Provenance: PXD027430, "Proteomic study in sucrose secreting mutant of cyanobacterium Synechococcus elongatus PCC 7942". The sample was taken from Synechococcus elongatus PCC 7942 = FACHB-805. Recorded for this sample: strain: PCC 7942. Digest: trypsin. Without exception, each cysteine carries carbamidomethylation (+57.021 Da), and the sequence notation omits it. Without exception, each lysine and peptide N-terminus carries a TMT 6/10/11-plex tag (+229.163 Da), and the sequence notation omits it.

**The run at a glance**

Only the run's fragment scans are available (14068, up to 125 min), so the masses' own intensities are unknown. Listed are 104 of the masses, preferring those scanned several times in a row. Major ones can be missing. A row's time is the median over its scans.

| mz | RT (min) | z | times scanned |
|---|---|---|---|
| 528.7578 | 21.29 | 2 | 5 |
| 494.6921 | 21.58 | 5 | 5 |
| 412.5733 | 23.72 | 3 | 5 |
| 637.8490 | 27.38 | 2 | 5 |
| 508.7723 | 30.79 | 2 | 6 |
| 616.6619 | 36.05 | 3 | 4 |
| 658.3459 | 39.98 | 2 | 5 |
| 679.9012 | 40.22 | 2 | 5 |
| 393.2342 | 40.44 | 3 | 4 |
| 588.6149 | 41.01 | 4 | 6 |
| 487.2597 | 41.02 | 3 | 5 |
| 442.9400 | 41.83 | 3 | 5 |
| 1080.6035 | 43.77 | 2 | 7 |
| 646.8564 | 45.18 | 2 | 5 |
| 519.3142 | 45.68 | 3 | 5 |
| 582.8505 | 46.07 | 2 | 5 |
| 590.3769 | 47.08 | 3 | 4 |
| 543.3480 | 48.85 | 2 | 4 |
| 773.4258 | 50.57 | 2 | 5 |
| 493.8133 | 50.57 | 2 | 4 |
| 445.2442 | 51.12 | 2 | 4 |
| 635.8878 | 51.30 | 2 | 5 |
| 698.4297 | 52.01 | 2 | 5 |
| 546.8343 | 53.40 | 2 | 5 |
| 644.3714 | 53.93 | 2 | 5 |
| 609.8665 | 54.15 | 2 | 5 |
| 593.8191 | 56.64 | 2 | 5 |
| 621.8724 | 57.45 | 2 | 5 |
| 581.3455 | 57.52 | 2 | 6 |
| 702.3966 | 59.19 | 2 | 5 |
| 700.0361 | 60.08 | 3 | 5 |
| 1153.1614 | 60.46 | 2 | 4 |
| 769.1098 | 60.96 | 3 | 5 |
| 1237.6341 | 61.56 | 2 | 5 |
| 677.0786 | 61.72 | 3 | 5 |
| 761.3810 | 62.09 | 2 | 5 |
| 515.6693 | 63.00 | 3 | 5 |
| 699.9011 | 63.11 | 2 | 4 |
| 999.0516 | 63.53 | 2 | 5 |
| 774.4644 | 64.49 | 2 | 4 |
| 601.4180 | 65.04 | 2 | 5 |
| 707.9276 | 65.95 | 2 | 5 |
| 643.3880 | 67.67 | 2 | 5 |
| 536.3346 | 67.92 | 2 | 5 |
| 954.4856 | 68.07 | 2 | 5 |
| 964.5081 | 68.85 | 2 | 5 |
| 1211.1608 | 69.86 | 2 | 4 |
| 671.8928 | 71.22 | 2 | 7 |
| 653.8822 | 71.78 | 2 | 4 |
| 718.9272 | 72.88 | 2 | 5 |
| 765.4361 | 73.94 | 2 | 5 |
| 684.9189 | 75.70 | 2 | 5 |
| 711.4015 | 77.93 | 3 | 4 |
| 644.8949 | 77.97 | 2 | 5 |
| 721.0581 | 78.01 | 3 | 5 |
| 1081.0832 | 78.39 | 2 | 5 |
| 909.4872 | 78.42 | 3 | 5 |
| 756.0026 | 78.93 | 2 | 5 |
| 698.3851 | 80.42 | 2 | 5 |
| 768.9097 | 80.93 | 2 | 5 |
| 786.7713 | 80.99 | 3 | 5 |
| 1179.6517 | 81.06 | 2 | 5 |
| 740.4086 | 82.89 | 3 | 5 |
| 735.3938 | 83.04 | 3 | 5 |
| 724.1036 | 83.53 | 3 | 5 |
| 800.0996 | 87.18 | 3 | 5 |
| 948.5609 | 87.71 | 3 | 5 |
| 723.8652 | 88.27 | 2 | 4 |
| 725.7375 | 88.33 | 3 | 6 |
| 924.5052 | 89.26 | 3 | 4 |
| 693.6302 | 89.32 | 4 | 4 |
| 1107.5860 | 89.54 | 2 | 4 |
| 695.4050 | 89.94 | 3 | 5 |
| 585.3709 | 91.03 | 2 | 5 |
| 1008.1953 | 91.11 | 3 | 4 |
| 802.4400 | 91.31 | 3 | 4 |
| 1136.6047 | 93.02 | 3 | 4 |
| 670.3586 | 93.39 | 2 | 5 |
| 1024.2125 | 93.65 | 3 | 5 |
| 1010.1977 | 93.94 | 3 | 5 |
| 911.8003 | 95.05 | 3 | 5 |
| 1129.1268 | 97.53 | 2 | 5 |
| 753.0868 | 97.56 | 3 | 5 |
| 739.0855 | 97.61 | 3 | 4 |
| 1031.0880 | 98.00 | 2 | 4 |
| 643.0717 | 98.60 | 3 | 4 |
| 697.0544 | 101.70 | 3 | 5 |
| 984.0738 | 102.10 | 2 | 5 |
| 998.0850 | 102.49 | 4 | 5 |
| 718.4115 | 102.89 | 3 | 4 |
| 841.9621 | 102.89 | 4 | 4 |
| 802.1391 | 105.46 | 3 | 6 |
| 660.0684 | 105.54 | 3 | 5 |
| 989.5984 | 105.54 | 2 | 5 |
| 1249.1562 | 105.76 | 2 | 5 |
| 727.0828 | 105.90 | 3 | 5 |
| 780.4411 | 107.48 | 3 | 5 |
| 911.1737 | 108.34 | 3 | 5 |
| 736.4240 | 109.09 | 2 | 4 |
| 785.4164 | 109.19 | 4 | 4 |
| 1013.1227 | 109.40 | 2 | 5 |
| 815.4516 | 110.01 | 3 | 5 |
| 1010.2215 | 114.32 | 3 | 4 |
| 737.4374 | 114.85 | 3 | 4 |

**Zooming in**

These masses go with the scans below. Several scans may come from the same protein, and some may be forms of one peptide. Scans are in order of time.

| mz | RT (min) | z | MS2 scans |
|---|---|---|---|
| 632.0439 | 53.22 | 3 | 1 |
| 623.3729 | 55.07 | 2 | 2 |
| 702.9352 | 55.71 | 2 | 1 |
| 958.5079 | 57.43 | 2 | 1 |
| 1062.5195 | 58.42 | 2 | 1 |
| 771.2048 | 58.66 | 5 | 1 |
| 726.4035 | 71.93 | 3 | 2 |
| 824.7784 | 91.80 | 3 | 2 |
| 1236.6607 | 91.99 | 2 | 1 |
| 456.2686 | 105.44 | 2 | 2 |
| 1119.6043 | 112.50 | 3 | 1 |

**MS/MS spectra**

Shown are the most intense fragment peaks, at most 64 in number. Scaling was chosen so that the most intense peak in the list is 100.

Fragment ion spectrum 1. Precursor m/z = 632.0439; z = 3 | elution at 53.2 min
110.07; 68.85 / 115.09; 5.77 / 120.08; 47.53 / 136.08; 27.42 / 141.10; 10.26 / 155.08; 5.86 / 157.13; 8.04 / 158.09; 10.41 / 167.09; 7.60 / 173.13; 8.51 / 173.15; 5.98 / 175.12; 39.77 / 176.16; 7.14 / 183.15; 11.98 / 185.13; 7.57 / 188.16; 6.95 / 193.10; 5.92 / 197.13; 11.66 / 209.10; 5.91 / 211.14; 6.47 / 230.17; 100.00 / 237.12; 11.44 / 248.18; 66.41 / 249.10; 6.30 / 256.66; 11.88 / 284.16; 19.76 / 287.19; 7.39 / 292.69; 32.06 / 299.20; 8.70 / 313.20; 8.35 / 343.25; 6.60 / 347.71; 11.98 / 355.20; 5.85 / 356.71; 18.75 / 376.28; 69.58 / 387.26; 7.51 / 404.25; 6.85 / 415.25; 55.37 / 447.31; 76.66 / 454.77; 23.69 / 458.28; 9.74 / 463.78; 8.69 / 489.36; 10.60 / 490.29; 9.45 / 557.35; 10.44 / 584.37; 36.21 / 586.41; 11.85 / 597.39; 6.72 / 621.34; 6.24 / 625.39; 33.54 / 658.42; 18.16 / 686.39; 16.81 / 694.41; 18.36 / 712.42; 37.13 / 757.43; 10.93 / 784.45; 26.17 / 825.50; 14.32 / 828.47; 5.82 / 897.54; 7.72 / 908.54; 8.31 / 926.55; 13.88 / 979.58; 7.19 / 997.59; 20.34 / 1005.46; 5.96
Plausible peptides: {"GQPLSLTAIAEHAK": "99%"}
Peak labels: 376.28 = y1 +K | 447.31 = y2 +A | 584.37 = y3 +H | 292.69 = y3²⁺ | 784.45 = y5 +AE | 897.54 = y6 +I | 287.19 = b1 +G | 415.25 = b2 +Q | 625.39 = b4 +PL | 712.42 = b5 +S | 825.50 = b6 +L | 926.55 = b7 +T | 997.59 = b8 +A | 694.41 = b5-H2O | 908.54 = b7-H2O | 979.58 = b8-H2O | 387.26 = a2 | 597.39 = a4 | 157.13 = int. AI-CO | 183.15 = int. PL-CO | 185.13 = int. AI | 209.10 = int. HA | 211.14 = int. PL | 110.07 = imm(H) | 230.17 = intact tag

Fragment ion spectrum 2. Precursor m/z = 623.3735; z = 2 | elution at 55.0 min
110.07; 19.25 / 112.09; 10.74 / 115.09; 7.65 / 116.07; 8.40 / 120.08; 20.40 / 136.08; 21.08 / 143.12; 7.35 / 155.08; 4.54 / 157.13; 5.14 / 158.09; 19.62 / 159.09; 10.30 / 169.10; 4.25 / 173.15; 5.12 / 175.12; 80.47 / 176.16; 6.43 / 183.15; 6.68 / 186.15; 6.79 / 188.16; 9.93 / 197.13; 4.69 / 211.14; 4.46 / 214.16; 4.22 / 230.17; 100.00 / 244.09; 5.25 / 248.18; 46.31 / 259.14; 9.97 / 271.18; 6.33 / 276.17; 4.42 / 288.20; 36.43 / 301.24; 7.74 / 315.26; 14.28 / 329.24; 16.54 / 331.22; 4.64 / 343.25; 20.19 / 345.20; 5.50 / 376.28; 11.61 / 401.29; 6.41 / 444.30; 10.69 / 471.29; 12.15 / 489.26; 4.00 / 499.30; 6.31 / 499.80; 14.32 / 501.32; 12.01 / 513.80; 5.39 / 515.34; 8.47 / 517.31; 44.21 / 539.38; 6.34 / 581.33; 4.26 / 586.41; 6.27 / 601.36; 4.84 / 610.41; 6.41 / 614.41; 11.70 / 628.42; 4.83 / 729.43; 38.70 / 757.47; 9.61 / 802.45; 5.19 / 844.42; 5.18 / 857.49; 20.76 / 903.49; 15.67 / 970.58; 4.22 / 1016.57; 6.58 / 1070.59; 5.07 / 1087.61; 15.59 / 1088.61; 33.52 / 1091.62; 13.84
Plausible peptides: {"LTGLDQLTR": "99%"}
Peak labels: 175.12 = y1 +R | 276.17 = y2 +T | 517.31 = y4 +QL | 802.45 = y7 +GLD | 903.49 = y8 +T | 343.25 = b1 +L | 444.30 = b2 +T | 501.32 = b3 +G | 614.41 = b4 +L | 729.43 = b5 +D | 857.49 = b6 +Q | 970.58 = b7 +L | 158.09 = y1-NH3 | 259.14 = y2-NH3 | 499.30 = y4-H2O | 315.26 = a1 | 586.41 = a4 | 112.09 = imm(R-NH3) | 230.17 = intact tag

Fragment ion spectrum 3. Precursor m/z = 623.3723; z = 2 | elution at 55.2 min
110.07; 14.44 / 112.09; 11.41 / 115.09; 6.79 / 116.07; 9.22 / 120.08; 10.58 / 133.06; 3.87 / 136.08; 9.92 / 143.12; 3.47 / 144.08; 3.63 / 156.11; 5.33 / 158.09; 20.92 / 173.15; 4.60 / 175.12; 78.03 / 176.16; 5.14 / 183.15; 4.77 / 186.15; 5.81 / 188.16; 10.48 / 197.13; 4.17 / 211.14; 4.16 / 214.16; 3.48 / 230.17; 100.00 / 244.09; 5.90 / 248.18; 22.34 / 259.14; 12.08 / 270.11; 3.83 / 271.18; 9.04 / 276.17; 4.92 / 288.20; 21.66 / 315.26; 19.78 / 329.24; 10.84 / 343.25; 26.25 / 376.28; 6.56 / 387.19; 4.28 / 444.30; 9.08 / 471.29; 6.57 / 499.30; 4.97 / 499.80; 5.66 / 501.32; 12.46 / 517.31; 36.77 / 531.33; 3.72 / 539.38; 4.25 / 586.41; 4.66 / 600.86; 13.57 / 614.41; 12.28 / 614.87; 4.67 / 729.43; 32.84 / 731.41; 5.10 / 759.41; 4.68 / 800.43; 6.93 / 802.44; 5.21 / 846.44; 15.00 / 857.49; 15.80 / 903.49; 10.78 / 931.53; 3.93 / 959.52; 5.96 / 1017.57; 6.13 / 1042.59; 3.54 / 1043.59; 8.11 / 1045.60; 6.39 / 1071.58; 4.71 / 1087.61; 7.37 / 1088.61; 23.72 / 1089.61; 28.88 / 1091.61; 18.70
The same precursor as scan 2 and at about the same time. Recurring here: that scan's b4, b5, b6, y1, y2, y4, y7 and y8.
Plausible peptides: {"LTGLDQLTR": "99%"}
Peak labels: 175.12 = y1 +R | 276.17 = y2 +T | 517.31 = y4 +QL | 802.44 = y7 +GLD | 903.49 = y8 +T | 343.25 = b1 +L | 444.30 = b2 +T | 501.32 = b3 +G | 614.41 = b4 +L | 729.43 = b5 +D | 857.49 = b6 +Q | 158.09 = y1-NH3 | 259.14 = y2-NH3 | 499.30 = y4-H2O | 315.26 = a1 | 586.41 = a4 | 614.87 = precursor-NH3²⁺ | 387.19 = int. TGLD | 112.09 = imm(R-NH3) | 230.17 = intact tag

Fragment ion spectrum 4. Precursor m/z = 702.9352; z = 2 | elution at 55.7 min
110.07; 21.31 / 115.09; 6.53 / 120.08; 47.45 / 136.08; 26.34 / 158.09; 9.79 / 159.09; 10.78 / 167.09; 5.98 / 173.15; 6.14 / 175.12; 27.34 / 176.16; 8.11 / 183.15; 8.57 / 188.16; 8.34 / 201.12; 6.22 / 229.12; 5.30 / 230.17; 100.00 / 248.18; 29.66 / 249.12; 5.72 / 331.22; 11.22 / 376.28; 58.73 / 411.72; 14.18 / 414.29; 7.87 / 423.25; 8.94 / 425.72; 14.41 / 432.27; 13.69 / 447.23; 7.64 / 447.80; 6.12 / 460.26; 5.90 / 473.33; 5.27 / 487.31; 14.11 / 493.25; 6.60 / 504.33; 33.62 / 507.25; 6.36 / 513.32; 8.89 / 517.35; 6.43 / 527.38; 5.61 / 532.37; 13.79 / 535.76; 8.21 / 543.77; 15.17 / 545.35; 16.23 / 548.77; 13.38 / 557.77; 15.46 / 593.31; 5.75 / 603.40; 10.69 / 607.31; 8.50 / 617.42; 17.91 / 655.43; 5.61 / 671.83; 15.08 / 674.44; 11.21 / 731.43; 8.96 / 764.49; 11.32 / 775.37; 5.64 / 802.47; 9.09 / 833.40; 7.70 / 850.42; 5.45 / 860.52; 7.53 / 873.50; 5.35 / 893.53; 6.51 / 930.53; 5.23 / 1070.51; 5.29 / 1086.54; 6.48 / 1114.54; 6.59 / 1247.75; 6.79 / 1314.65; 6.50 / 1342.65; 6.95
Plausible peptides: {"TTLWAAGVK": "99%"}
Peak labels: 376.28 = y1 +K | 532.37 = y3 +GV | 603.40 = y4 +A | 674.44 = y5 +A | 860.52 = y6 +W | 487.31 = y7²⁺ +L | 331.22 = b1 +T | 432.27 = b2 +T | 545.35 = b3 +L | 731.43 = b4 +W | 802.47 = b5 +A | 873.50 = b6 +A | 930.53 = b7 +G | 517.35 = a3 | 159.09 = imm(W) | 230.17 = intact tag

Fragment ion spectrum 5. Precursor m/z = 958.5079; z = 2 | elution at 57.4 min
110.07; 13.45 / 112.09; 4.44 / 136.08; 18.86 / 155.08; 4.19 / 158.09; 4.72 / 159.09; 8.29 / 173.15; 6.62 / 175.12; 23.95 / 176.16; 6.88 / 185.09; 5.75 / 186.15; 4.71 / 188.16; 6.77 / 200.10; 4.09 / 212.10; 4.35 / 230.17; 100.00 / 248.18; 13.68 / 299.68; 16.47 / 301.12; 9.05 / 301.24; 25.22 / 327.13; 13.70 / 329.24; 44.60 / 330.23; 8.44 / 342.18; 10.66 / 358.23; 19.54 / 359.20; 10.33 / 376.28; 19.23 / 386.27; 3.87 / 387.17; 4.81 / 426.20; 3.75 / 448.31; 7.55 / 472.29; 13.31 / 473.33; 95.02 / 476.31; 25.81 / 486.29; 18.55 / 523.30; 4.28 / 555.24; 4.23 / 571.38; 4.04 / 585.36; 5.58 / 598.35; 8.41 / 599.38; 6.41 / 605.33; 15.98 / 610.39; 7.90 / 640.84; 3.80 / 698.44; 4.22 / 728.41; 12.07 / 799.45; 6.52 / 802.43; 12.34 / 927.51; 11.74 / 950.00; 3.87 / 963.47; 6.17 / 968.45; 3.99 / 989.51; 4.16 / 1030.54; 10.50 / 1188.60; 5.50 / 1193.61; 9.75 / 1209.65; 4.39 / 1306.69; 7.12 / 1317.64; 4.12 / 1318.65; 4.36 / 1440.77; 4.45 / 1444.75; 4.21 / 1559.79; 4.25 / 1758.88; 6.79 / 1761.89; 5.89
Plausible peptides: {"QQIEAQWTTELPSR": "99%"}
Peak labels: 175.12 = y1 +R | 359.20 = y3 +PS | 472.29 = y4 +L | 989.51 = y8 | 1188.60 = y10 +AQ | 1317.64 = y11 +E | 358.23 = b1 +Q | 486.29 = b2 +Q | 599.38 = b3 +I | 728.41 = b4 +E | 799.45 = b5 +A | 927.51 = b6 +Q | 158.09 = y1-NH3 | 342.18 = y3-NH3 | 330.23 = a1 | 571.38 = a3 | 950.00 = precursor-NH3²⁺ | 112.09 = imm(R-NH3) | 159.09 = imm(W) | 230.17 = intact tag | 1318.65 = y11+i
Looks chimeric with: VFPGGDVEYLHPK (2+), giving 376.28 = y1 | 473.33 = y2 | 476.31 = b2 | 610.39 = y3 | 802.43 = b6 | 1030.54 = b8 | 1193.61 = b9 | 1306.69 = b10 | 1440.77 = y11

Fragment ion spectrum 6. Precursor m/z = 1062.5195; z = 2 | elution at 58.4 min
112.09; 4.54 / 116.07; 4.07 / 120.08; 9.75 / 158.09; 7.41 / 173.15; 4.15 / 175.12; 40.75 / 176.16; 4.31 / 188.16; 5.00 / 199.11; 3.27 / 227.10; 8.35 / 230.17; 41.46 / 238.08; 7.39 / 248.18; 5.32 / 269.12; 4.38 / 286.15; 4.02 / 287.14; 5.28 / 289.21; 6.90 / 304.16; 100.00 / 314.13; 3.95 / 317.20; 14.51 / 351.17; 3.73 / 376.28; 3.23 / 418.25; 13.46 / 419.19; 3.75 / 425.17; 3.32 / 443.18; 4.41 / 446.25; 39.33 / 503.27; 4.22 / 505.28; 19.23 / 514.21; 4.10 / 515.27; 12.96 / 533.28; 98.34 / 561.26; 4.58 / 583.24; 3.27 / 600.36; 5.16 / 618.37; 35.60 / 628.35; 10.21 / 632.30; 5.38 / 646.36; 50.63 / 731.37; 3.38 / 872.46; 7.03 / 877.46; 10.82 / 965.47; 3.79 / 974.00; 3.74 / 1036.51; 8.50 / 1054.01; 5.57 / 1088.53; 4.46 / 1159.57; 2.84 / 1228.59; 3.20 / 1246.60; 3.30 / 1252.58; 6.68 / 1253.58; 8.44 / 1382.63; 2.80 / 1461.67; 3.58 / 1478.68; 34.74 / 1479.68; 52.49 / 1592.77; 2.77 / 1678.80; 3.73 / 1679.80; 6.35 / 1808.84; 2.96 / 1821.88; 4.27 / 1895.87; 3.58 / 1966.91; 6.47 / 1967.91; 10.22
Plausible peptides: {"SESIPESEASFVAAADER": "99%"}
Peak labels: 175.12 = y1 +R | 304.16 = y2 +E | 419.19 = y3 +D | 561.26 = y5 +AA | 632.30 = y6 +A | 731.37 = y7 +V | 965.47 = y9 +SF | 1036.51 = y10 +A | 1252.58 = y12 +SE | 1478.68 = y14 +PE | 1678.80 = y16 +SI | 317.20 = b1 +S | 446.25 = b2 +E | 533.28 = b3 +S | 646.36 = b4 +I | 872.46 = b6 +PE | 1088.53 = b8 +SE | 1159.57 = b9 +A | 1246.60 = b10 +S | 158.09 = y1-NH3 | 286.15 = y2-H2O | 287.14 = y2-NH3 | 515.27 = b3-H2O | 628.35 = b4-H2O | 1228.59 = b10-H2O | 289.21 = a1 | 418.25 = a2 | 505.28 = a3 | 618.37 = a4 | 1054.01 = precursor-NH3²⁺ | 199.11 = int. PE-CO | 227.10 = int. PE | 314.13 = int. PES | 443.18 = int. PESE | 514.21 = int. PESEA | 112.09 = imm(R-NH3) | 120.08 = imm(F) | 230.17 = intact tag | 1253.58 = y12+i | 1479.68 = y14+i | 1679.80 = y16+i

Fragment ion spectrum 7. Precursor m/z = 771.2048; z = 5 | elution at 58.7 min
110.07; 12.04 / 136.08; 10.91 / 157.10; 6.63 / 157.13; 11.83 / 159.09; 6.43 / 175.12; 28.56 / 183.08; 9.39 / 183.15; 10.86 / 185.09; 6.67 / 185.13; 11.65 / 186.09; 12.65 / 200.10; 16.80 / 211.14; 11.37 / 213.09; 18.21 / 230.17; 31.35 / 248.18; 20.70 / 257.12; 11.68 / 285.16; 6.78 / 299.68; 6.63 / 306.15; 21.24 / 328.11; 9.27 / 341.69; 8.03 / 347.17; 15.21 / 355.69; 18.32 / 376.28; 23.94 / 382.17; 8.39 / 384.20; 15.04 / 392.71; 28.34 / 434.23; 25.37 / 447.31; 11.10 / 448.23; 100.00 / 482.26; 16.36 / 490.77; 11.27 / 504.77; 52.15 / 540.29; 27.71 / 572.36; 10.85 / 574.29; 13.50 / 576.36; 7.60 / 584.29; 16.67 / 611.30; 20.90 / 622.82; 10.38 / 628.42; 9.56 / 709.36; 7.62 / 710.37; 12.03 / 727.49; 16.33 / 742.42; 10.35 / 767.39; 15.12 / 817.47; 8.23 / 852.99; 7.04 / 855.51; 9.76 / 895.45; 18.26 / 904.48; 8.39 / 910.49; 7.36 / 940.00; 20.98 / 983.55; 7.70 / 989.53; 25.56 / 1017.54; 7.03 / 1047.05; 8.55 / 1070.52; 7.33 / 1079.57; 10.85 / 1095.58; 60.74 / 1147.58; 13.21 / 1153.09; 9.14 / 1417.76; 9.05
Plausible peptides: {"DHEVGQLAIAQGVDPDVAYARPEAHQLTQALGPR": "99%"}
Peak labels: 175.12 = y1 +R | 742.42 = y7 | 855.51 = y8 +L | 1417.76 = y13 | 904.48 = y16²⁺ +YAR | 940.00 = y17²⁺ +A | 989.53 = y18²⁺ +V | 1047.05 = y19²⁺ +D | 1095.58 = y20²⁺ +P | 1153.09 = y21²⁺ +D | 482.26 = b2 +DH | 611.30 = b3 +E | 306.15 = b3²⁺ | 710.37 = b4 +V | 355.69 = b4²⁺ | 767.39 = b5 +G | 384.20 = b5²⁺ | 895.45 = b6 +Q | 448.23 = b6²⁺ | 504.77 = b7²⁺ +L | 1079.57 = b8 +A | 540.29 = b8²⁺ | 157.10 = int. VG | 157.13 = int. LA-CO | 185.09 = int. DP-CO | 185.13 = int. LA | 186.09 = int. GQ | 200.10 = int. AQ | 213.09 = int. DP | 257.12 = int. AQG | 285.16 = int. VGQ | 328.11 = int. DPD | 110.07 = imm(H) | 136.08 = imm(Y) | 230.17 = intact tag

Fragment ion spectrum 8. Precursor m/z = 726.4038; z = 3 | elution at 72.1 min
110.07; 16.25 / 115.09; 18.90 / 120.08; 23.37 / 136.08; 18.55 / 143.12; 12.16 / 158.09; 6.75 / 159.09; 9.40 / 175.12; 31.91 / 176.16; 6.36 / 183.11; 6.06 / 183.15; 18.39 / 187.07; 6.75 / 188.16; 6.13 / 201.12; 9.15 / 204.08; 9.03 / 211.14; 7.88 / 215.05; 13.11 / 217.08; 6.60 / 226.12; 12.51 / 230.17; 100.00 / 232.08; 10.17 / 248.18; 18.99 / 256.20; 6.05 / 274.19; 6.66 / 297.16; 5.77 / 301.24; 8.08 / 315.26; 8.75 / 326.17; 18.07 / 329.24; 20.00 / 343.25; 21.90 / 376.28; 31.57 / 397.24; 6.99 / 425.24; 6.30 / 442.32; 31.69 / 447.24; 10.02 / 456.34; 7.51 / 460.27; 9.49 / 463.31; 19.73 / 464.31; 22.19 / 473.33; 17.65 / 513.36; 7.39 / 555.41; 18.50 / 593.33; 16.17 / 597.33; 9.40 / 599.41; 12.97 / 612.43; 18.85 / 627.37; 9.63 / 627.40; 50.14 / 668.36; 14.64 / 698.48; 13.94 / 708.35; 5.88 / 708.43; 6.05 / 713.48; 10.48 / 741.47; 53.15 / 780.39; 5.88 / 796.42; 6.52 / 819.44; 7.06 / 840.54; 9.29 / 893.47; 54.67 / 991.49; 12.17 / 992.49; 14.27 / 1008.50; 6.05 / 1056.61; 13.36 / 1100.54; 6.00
Plausible peptides: {"VILGEVTDIDPQAHWVR": "99%"}
Peak labels: 175.12 = y1 +R | 274.19 = y2 +V | 460.27 = y3 +W | 597.33 = y4 +H | 668.36 = y5 +A | 796.42 = y6 +Q | 893.47 = y7 +P | 447.24 = y7²⁺ | 1008.50 = y8 +D | 329.24 = b1 +V | 442.32 = b2 +I | 555.41 = b3 +L | 612.43 = b4 +G | 741.47 = b5 +E | 840.54 = b6 +V | 1056.61 = b8 +TD | 158.09 = y1-NH3 | 326.17 = y5-NH3²⁺ | 301.24 = a1 | 713.48 = a5 | 297.16 = int. PQA | 110.07 = imm(H) | 159.09 = imm(W) | 230.17 = intact tag

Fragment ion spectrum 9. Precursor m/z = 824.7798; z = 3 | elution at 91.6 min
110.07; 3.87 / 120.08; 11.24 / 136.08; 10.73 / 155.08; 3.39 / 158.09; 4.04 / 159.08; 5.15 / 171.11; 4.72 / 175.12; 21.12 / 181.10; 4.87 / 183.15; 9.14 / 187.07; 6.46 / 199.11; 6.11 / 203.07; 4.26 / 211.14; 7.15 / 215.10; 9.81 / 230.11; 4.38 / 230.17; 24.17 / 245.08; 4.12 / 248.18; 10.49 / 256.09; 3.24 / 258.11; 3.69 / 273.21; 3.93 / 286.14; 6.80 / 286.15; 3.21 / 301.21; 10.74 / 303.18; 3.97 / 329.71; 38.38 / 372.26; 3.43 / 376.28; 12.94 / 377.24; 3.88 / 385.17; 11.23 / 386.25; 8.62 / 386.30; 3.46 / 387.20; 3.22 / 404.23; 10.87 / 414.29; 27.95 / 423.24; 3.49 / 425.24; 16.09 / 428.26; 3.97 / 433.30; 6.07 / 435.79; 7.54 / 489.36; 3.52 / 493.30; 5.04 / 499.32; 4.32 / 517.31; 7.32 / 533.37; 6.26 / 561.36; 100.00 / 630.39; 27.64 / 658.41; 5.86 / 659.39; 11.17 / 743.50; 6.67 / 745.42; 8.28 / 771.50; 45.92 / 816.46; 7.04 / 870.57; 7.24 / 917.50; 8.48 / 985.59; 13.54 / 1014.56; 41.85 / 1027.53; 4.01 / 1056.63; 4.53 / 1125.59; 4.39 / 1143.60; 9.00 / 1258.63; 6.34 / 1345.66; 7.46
Plausible peptides: {"ALFPIVDAASDEPTADLLTQR": "99%"}
Peak labels: 175.12 = y1 +R | 303.18 = y2 +Q | 404.23 = y3 +T | 517.31 = y4 +L | 630.39 = y5 +L | 745.42 = y6 +D | 816.46 = y7 +A | 917.50 = y8 +T | 1014.56 = y9 +P | 1143.60 = y10 +E | 1258.63 = y11 +D | 1345.66 = y12 +S | 301.21 = b1 +A | 414.29 = b2 +L | 561.36 = b3 +F | 658.41 = b4 +P | 771.50 = b5 +I | 870.57 = b6 +V | 985.59 = b7 +D | 1056.63 = b8 +A | 158.09 = y1-NH3 | 286.15 = y2-NH3 | 387.20 = y3-NH3 | 1125.59 = y10-H2O | 273.21 = a1 | 386.30 = a2 | 533.37 = a3 | 743.50 = a5 | 159.08 = int. AS | 171.11 = int. PT-CO | 181.10 = int. PT-H2O | 183.15 = int. PI-CO | 187.07 = int. DA | 199.11 = int. PT | 203.07 = int. SD | 211.14 = int. PI | 215.10 = int. VD | 230.11 = int. TQ | 245.08 = int. DE | 258.11 = int. DAA | 286.14 = int. VDA | 385.17 = int. PTAD | 425.24 = int. PIVD | 120.08 = imm(F) | 230.17 = intact tag

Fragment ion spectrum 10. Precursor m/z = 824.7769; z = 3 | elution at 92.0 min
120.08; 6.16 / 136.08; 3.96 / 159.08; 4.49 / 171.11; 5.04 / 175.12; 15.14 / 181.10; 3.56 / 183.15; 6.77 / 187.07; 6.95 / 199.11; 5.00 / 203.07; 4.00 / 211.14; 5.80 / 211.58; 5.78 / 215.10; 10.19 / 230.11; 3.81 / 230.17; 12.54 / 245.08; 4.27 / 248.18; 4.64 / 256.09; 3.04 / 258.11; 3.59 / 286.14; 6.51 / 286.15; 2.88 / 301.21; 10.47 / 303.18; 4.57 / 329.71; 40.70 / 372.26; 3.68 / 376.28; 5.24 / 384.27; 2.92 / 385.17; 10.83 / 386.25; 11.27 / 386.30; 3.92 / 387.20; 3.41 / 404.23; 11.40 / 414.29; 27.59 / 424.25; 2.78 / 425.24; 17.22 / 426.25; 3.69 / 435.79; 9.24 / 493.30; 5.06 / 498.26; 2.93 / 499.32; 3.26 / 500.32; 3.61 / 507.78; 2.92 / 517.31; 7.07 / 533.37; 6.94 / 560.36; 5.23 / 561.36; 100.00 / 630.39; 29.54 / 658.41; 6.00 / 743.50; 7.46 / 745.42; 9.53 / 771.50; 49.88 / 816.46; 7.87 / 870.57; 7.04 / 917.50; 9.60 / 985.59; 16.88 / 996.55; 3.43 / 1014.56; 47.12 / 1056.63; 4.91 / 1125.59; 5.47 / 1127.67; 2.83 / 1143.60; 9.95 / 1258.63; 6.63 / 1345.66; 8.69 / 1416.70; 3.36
The same precursor as scan 9 and at about the same time. Recurring here: scan 9's y5, y6, y7, y8, y9, y10, y11 and y12.
Plausible peptides: {"ALFPIVDAASDEPTADLLTQR": "99%"}
Peak labels: 175.12 = y1 +R | 303.18 = y2 +Q | 404.23 = y3 +T | 517.31 = y4 +L | 630.39 = y5 +L | 745.42 = y6 +D | 816.46 = y7 +A | 917.50 = y8 +T | 1014.56 = y9 +P | 507.78 = y9²⁺ | 1143.60 = y10 +E | 1258.63 = y11 +D | 1345.66 = y12 +S | 1416.70 = y13 +A | 301.21 = b1 +A | 414.29 = b2 +L | 561.36 = b3 +F | 658.41 = b4 +P | 771.50 = b5 +I | 870.57 = b6 +V | 985.59 = b7 +D | 1056.63 = b8 +A | 1127.67 = b9 +A | 286.15 = y2-NH3 | 387.20 = y3-NH3 | 996.55 = y9-H2O | 1125.59 = y10-H2O | 386.30 = a2 | 533.37 = a3 | 743.50 = a5 | 159.08 = int. AS | 171.11 = int. PT-CO | 181.10 = int. PT-H2O | 183.15 = int. PI-CO | 187.07 = int. DA | 199.11 = int. PT | 203.07 = int. SD | 211.14 = int. PI | 215.10 = int. VD | 230.11 = int. TQ | 245.08 = int. DE | 258.11 = int. DAA | 286.14 = int. VDA | 385.17 = int. PTAD | 425.24 = int. PIVD | 498.26 = int. PTADL | 120.08 = imm(F) | 230.17 = intact tag

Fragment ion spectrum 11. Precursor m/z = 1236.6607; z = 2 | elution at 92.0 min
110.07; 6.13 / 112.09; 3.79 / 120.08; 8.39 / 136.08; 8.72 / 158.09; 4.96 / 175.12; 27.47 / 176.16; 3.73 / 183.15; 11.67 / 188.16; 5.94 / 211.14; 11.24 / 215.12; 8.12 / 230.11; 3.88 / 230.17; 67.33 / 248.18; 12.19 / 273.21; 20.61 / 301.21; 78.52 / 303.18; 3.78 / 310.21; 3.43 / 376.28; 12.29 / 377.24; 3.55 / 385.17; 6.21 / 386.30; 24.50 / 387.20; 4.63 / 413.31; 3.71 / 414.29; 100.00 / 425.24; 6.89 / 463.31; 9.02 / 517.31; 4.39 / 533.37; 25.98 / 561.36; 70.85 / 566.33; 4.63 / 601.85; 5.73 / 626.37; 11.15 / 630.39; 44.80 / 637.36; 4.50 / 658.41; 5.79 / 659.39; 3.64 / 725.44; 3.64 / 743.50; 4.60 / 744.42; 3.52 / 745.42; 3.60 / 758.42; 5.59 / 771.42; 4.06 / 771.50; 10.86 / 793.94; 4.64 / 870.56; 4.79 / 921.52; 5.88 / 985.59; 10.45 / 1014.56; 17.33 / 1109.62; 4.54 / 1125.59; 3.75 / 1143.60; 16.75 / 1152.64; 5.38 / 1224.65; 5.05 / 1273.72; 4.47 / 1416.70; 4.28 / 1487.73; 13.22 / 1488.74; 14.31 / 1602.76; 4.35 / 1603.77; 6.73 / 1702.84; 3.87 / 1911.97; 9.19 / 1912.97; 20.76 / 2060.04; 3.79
The same neutral mass as scan 10, at another charge and at about the same time. Recurring here: scan 10's y1, y2, y4, y5, y6, y9, y10 and y13.
Plausible peptides: {"ALFPIVDAASDEPTADLLTQR": "99%"}
Peak labels: 175.12 = y1 +R | 303.18 = y2 +Q | 517.31 = y4 +LT | 630.39 = y5 +L | 745.42 = y6 +D | 1014.56 = y9 +PTA | 1143.60 = y10 +E | 1416.70 = y13 +ASD | 1487.73 = y14 +A | 1602.76 = y15 +D | 1911.97 = y18 +PIV | 301.21 = b1 +A | 414.29 = b2 +L | 561.36 = b3 +F | 658.41 = b4 +P | 771.50 = b5 +I | 870.56 = b6 +V | 985.59 = b7 +D | 158.09 = y1-NH3 | 387.20 = y3-NH3 | 1125.59 = y10-H2O | 273.21 = a1 | 386.30 = a2 | 533.37 = a3 | 743.50 = a5 | 183.15 = int. PI-CO | 211.14 = int. PI | 230.11 = int. TQ | 310.21 = int. PIV | 385.17 = int. PTAD | 425.24 = int. PIVD | 112.09 = imm(R-NH3) | 120.08 = imm(F) | 230.17 = intact tag | 1488.74 = y14+i | 1603.77 = y15+i | 1912.97 = y18+i

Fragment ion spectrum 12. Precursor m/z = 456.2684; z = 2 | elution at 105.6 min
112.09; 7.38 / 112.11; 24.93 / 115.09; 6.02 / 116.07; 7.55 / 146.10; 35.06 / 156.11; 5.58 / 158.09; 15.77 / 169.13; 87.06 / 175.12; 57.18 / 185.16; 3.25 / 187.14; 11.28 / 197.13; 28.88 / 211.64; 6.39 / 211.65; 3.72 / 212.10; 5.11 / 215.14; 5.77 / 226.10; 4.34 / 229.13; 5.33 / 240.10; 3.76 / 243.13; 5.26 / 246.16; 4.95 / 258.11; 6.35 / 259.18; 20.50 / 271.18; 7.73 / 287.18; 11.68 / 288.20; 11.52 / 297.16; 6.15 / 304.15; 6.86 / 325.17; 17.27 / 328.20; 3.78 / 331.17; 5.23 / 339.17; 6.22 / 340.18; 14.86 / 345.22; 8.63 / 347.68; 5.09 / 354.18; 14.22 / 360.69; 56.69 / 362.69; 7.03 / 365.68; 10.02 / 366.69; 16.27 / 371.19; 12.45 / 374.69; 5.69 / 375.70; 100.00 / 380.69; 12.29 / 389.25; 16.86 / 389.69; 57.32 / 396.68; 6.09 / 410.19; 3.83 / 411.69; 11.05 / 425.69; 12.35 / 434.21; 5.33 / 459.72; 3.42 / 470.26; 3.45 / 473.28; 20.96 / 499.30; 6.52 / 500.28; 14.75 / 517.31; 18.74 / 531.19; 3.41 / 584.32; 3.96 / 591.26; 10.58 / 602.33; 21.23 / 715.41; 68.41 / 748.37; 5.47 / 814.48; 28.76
Plausible peptides: unassigned

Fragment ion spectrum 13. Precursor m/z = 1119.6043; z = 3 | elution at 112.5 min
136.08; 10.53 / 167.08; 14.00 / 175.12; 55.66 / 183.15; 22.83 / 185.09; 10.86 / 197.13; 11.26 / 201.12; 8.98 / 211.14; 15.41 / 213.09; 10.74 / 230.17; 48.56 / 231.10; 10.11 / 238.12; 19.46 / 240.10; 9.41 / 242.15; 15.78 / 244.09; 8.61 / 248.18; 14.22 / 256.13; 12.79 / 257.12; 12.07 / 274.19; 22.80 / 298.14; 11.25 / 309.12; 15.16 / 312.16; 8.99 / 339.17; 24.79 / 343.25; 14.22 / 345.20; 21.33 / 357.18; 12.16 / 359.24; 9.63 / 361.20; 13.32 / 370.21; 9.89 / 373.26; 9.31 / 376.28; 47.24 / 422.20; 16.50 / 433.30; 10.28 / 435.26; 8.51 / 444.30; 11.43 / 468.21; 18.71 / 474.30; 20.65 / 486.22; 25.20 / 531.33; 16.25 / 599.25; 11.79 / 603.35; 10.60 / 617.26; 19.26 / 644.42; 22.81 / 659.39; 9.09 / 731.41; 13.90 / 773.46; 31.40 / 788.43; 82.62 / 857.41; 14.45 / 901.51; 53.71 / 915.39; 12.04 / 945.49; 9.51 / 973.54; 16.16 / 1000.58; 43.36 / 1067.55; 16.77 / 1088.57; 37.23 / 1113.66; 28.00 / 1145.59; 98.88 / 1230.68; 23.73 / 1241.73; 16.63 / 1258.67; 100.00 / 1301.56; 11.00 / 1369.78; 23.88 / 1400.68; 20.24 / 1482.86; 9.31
Plausible peptides: {"LTSIEEADGIPSATEMIQQLVIGQETVVR": "99%"}
Peak labels: 175.12 = y1 +R | 274.19 = y2 +V | 373.26 = y3 +V | 474.30 = y4 +T | 603.35 = y5 +E | 731.41 = y6 +Q | 788.43 = y7 +G | 901.51 = y8 +I | 1000.58 = y9 +V | 1113.66 = y10 +L | 1241.73 = y11 +Q | 1369.78 = y12 +Q | 1482.86 = y13 +I | 343.25 = b1 +L | 444.30 = b2 +T | 531.33 = b3 +S | 644.42 = b4 +I | 773.46 = b5 +E | 973.54 = b7 +EA | 1088.57 = b8 +D | 1145.59 = b9 +G | 1258.67 = b10 +I | 1230.68 = a10 | 167.08 = int. PS-H2O | 183.15 = int. IP-CO | 185.09 = int. PS | 201.12 = int. SI | 211.14 = int. IP | 213.09 = int. TE-H2O | 231.10 = int. TE | 238.12 = int. PSA-H2O | 242.15 = int. IQ | 244.09 = int. ADG | 256.13 = int. PSA | 257.12 = int. QQ | 357.18 = int. ADGI | 370.21 = int. IQQ | 486.22 = int. PSATE | 617.26 = int. PSATEM | 230.17 = intact tag

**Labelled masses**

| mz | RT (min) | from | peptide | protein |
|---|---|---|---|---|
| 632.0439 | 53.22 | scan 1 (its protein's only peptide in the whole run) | GQPLSLTAIAEHAK | Condensin subunit ScpB (Q8GMQ3) (rests on one peptide) |
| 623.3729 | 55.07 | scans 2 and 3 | LTGLDQLTR | Protein serine/threonine phosphatase (Q31N24) |
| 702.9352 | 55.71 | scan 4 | TTLWAAGVK | Type 2 NADH dehydrogenase (Q31S36) |
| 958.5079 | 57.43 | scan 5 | QQIEAQWTTELPSR | Protein serine/threonine phosphatase (Q31N24) |
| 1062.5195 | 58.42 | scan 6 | SESIPESEASFVAAADER | Protein serine/threonine phosphatase (Q31N24) |
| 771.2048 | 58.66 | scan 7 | DHEVGQLAIAQGVDPDVAYARPEAHQLTQALGPR | Protein serine/threonine phosphatase (Q31N24) |
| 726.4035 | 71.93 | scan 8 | VILGEVTDIDPQAHWVR | Type 2 NADH dehydrogenase (Q31S36) |
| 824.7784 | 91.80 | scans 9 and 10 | ALFPIVDAASDEPTADLLTQR | DNA-binding ferritin-like protein (Oxidative damage protectant)-like (Q31S28) |
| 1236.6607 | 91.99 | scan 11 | ALFPIVDAASDEPTADLLTQR | DNA-binding ferritin-like protein (Oxidative damage protectant)-like (Q31S28) |
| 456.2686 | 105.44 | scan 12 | unlabelled | - |
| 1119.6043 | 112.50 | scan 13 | LTSIEEADGIPSATEMIQQLVIGQETVVR | DNA-binding ferritin-like protein (Oxidative damage protectant)-like (Q31S28) |

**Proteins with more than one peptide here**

- Scans 2, 3, 5, 6 and 7: 4 peptides of Protein serine/threonine phosphatase (Synpcc7942_1515, Q31N24). These scans cover residues 2-19, 97-110 and 169-211 of its 299 residues.
- Scans 4 and 8: 2 peptides of Type 2 NADH dehydrogenase (Synpcc7942_0101, Q31S36). These scans cover residues 77-93 and 261-269 of its 444 residues.
- Scans 9, 10, 11 and 13: 2 peptides of DNA-binding ferritin-like protein (Oxidative damage protectant)-like (Synpcc7942_0109, Q31S28). These scans cover residues 99-127 and 131-151 of its 168 residues.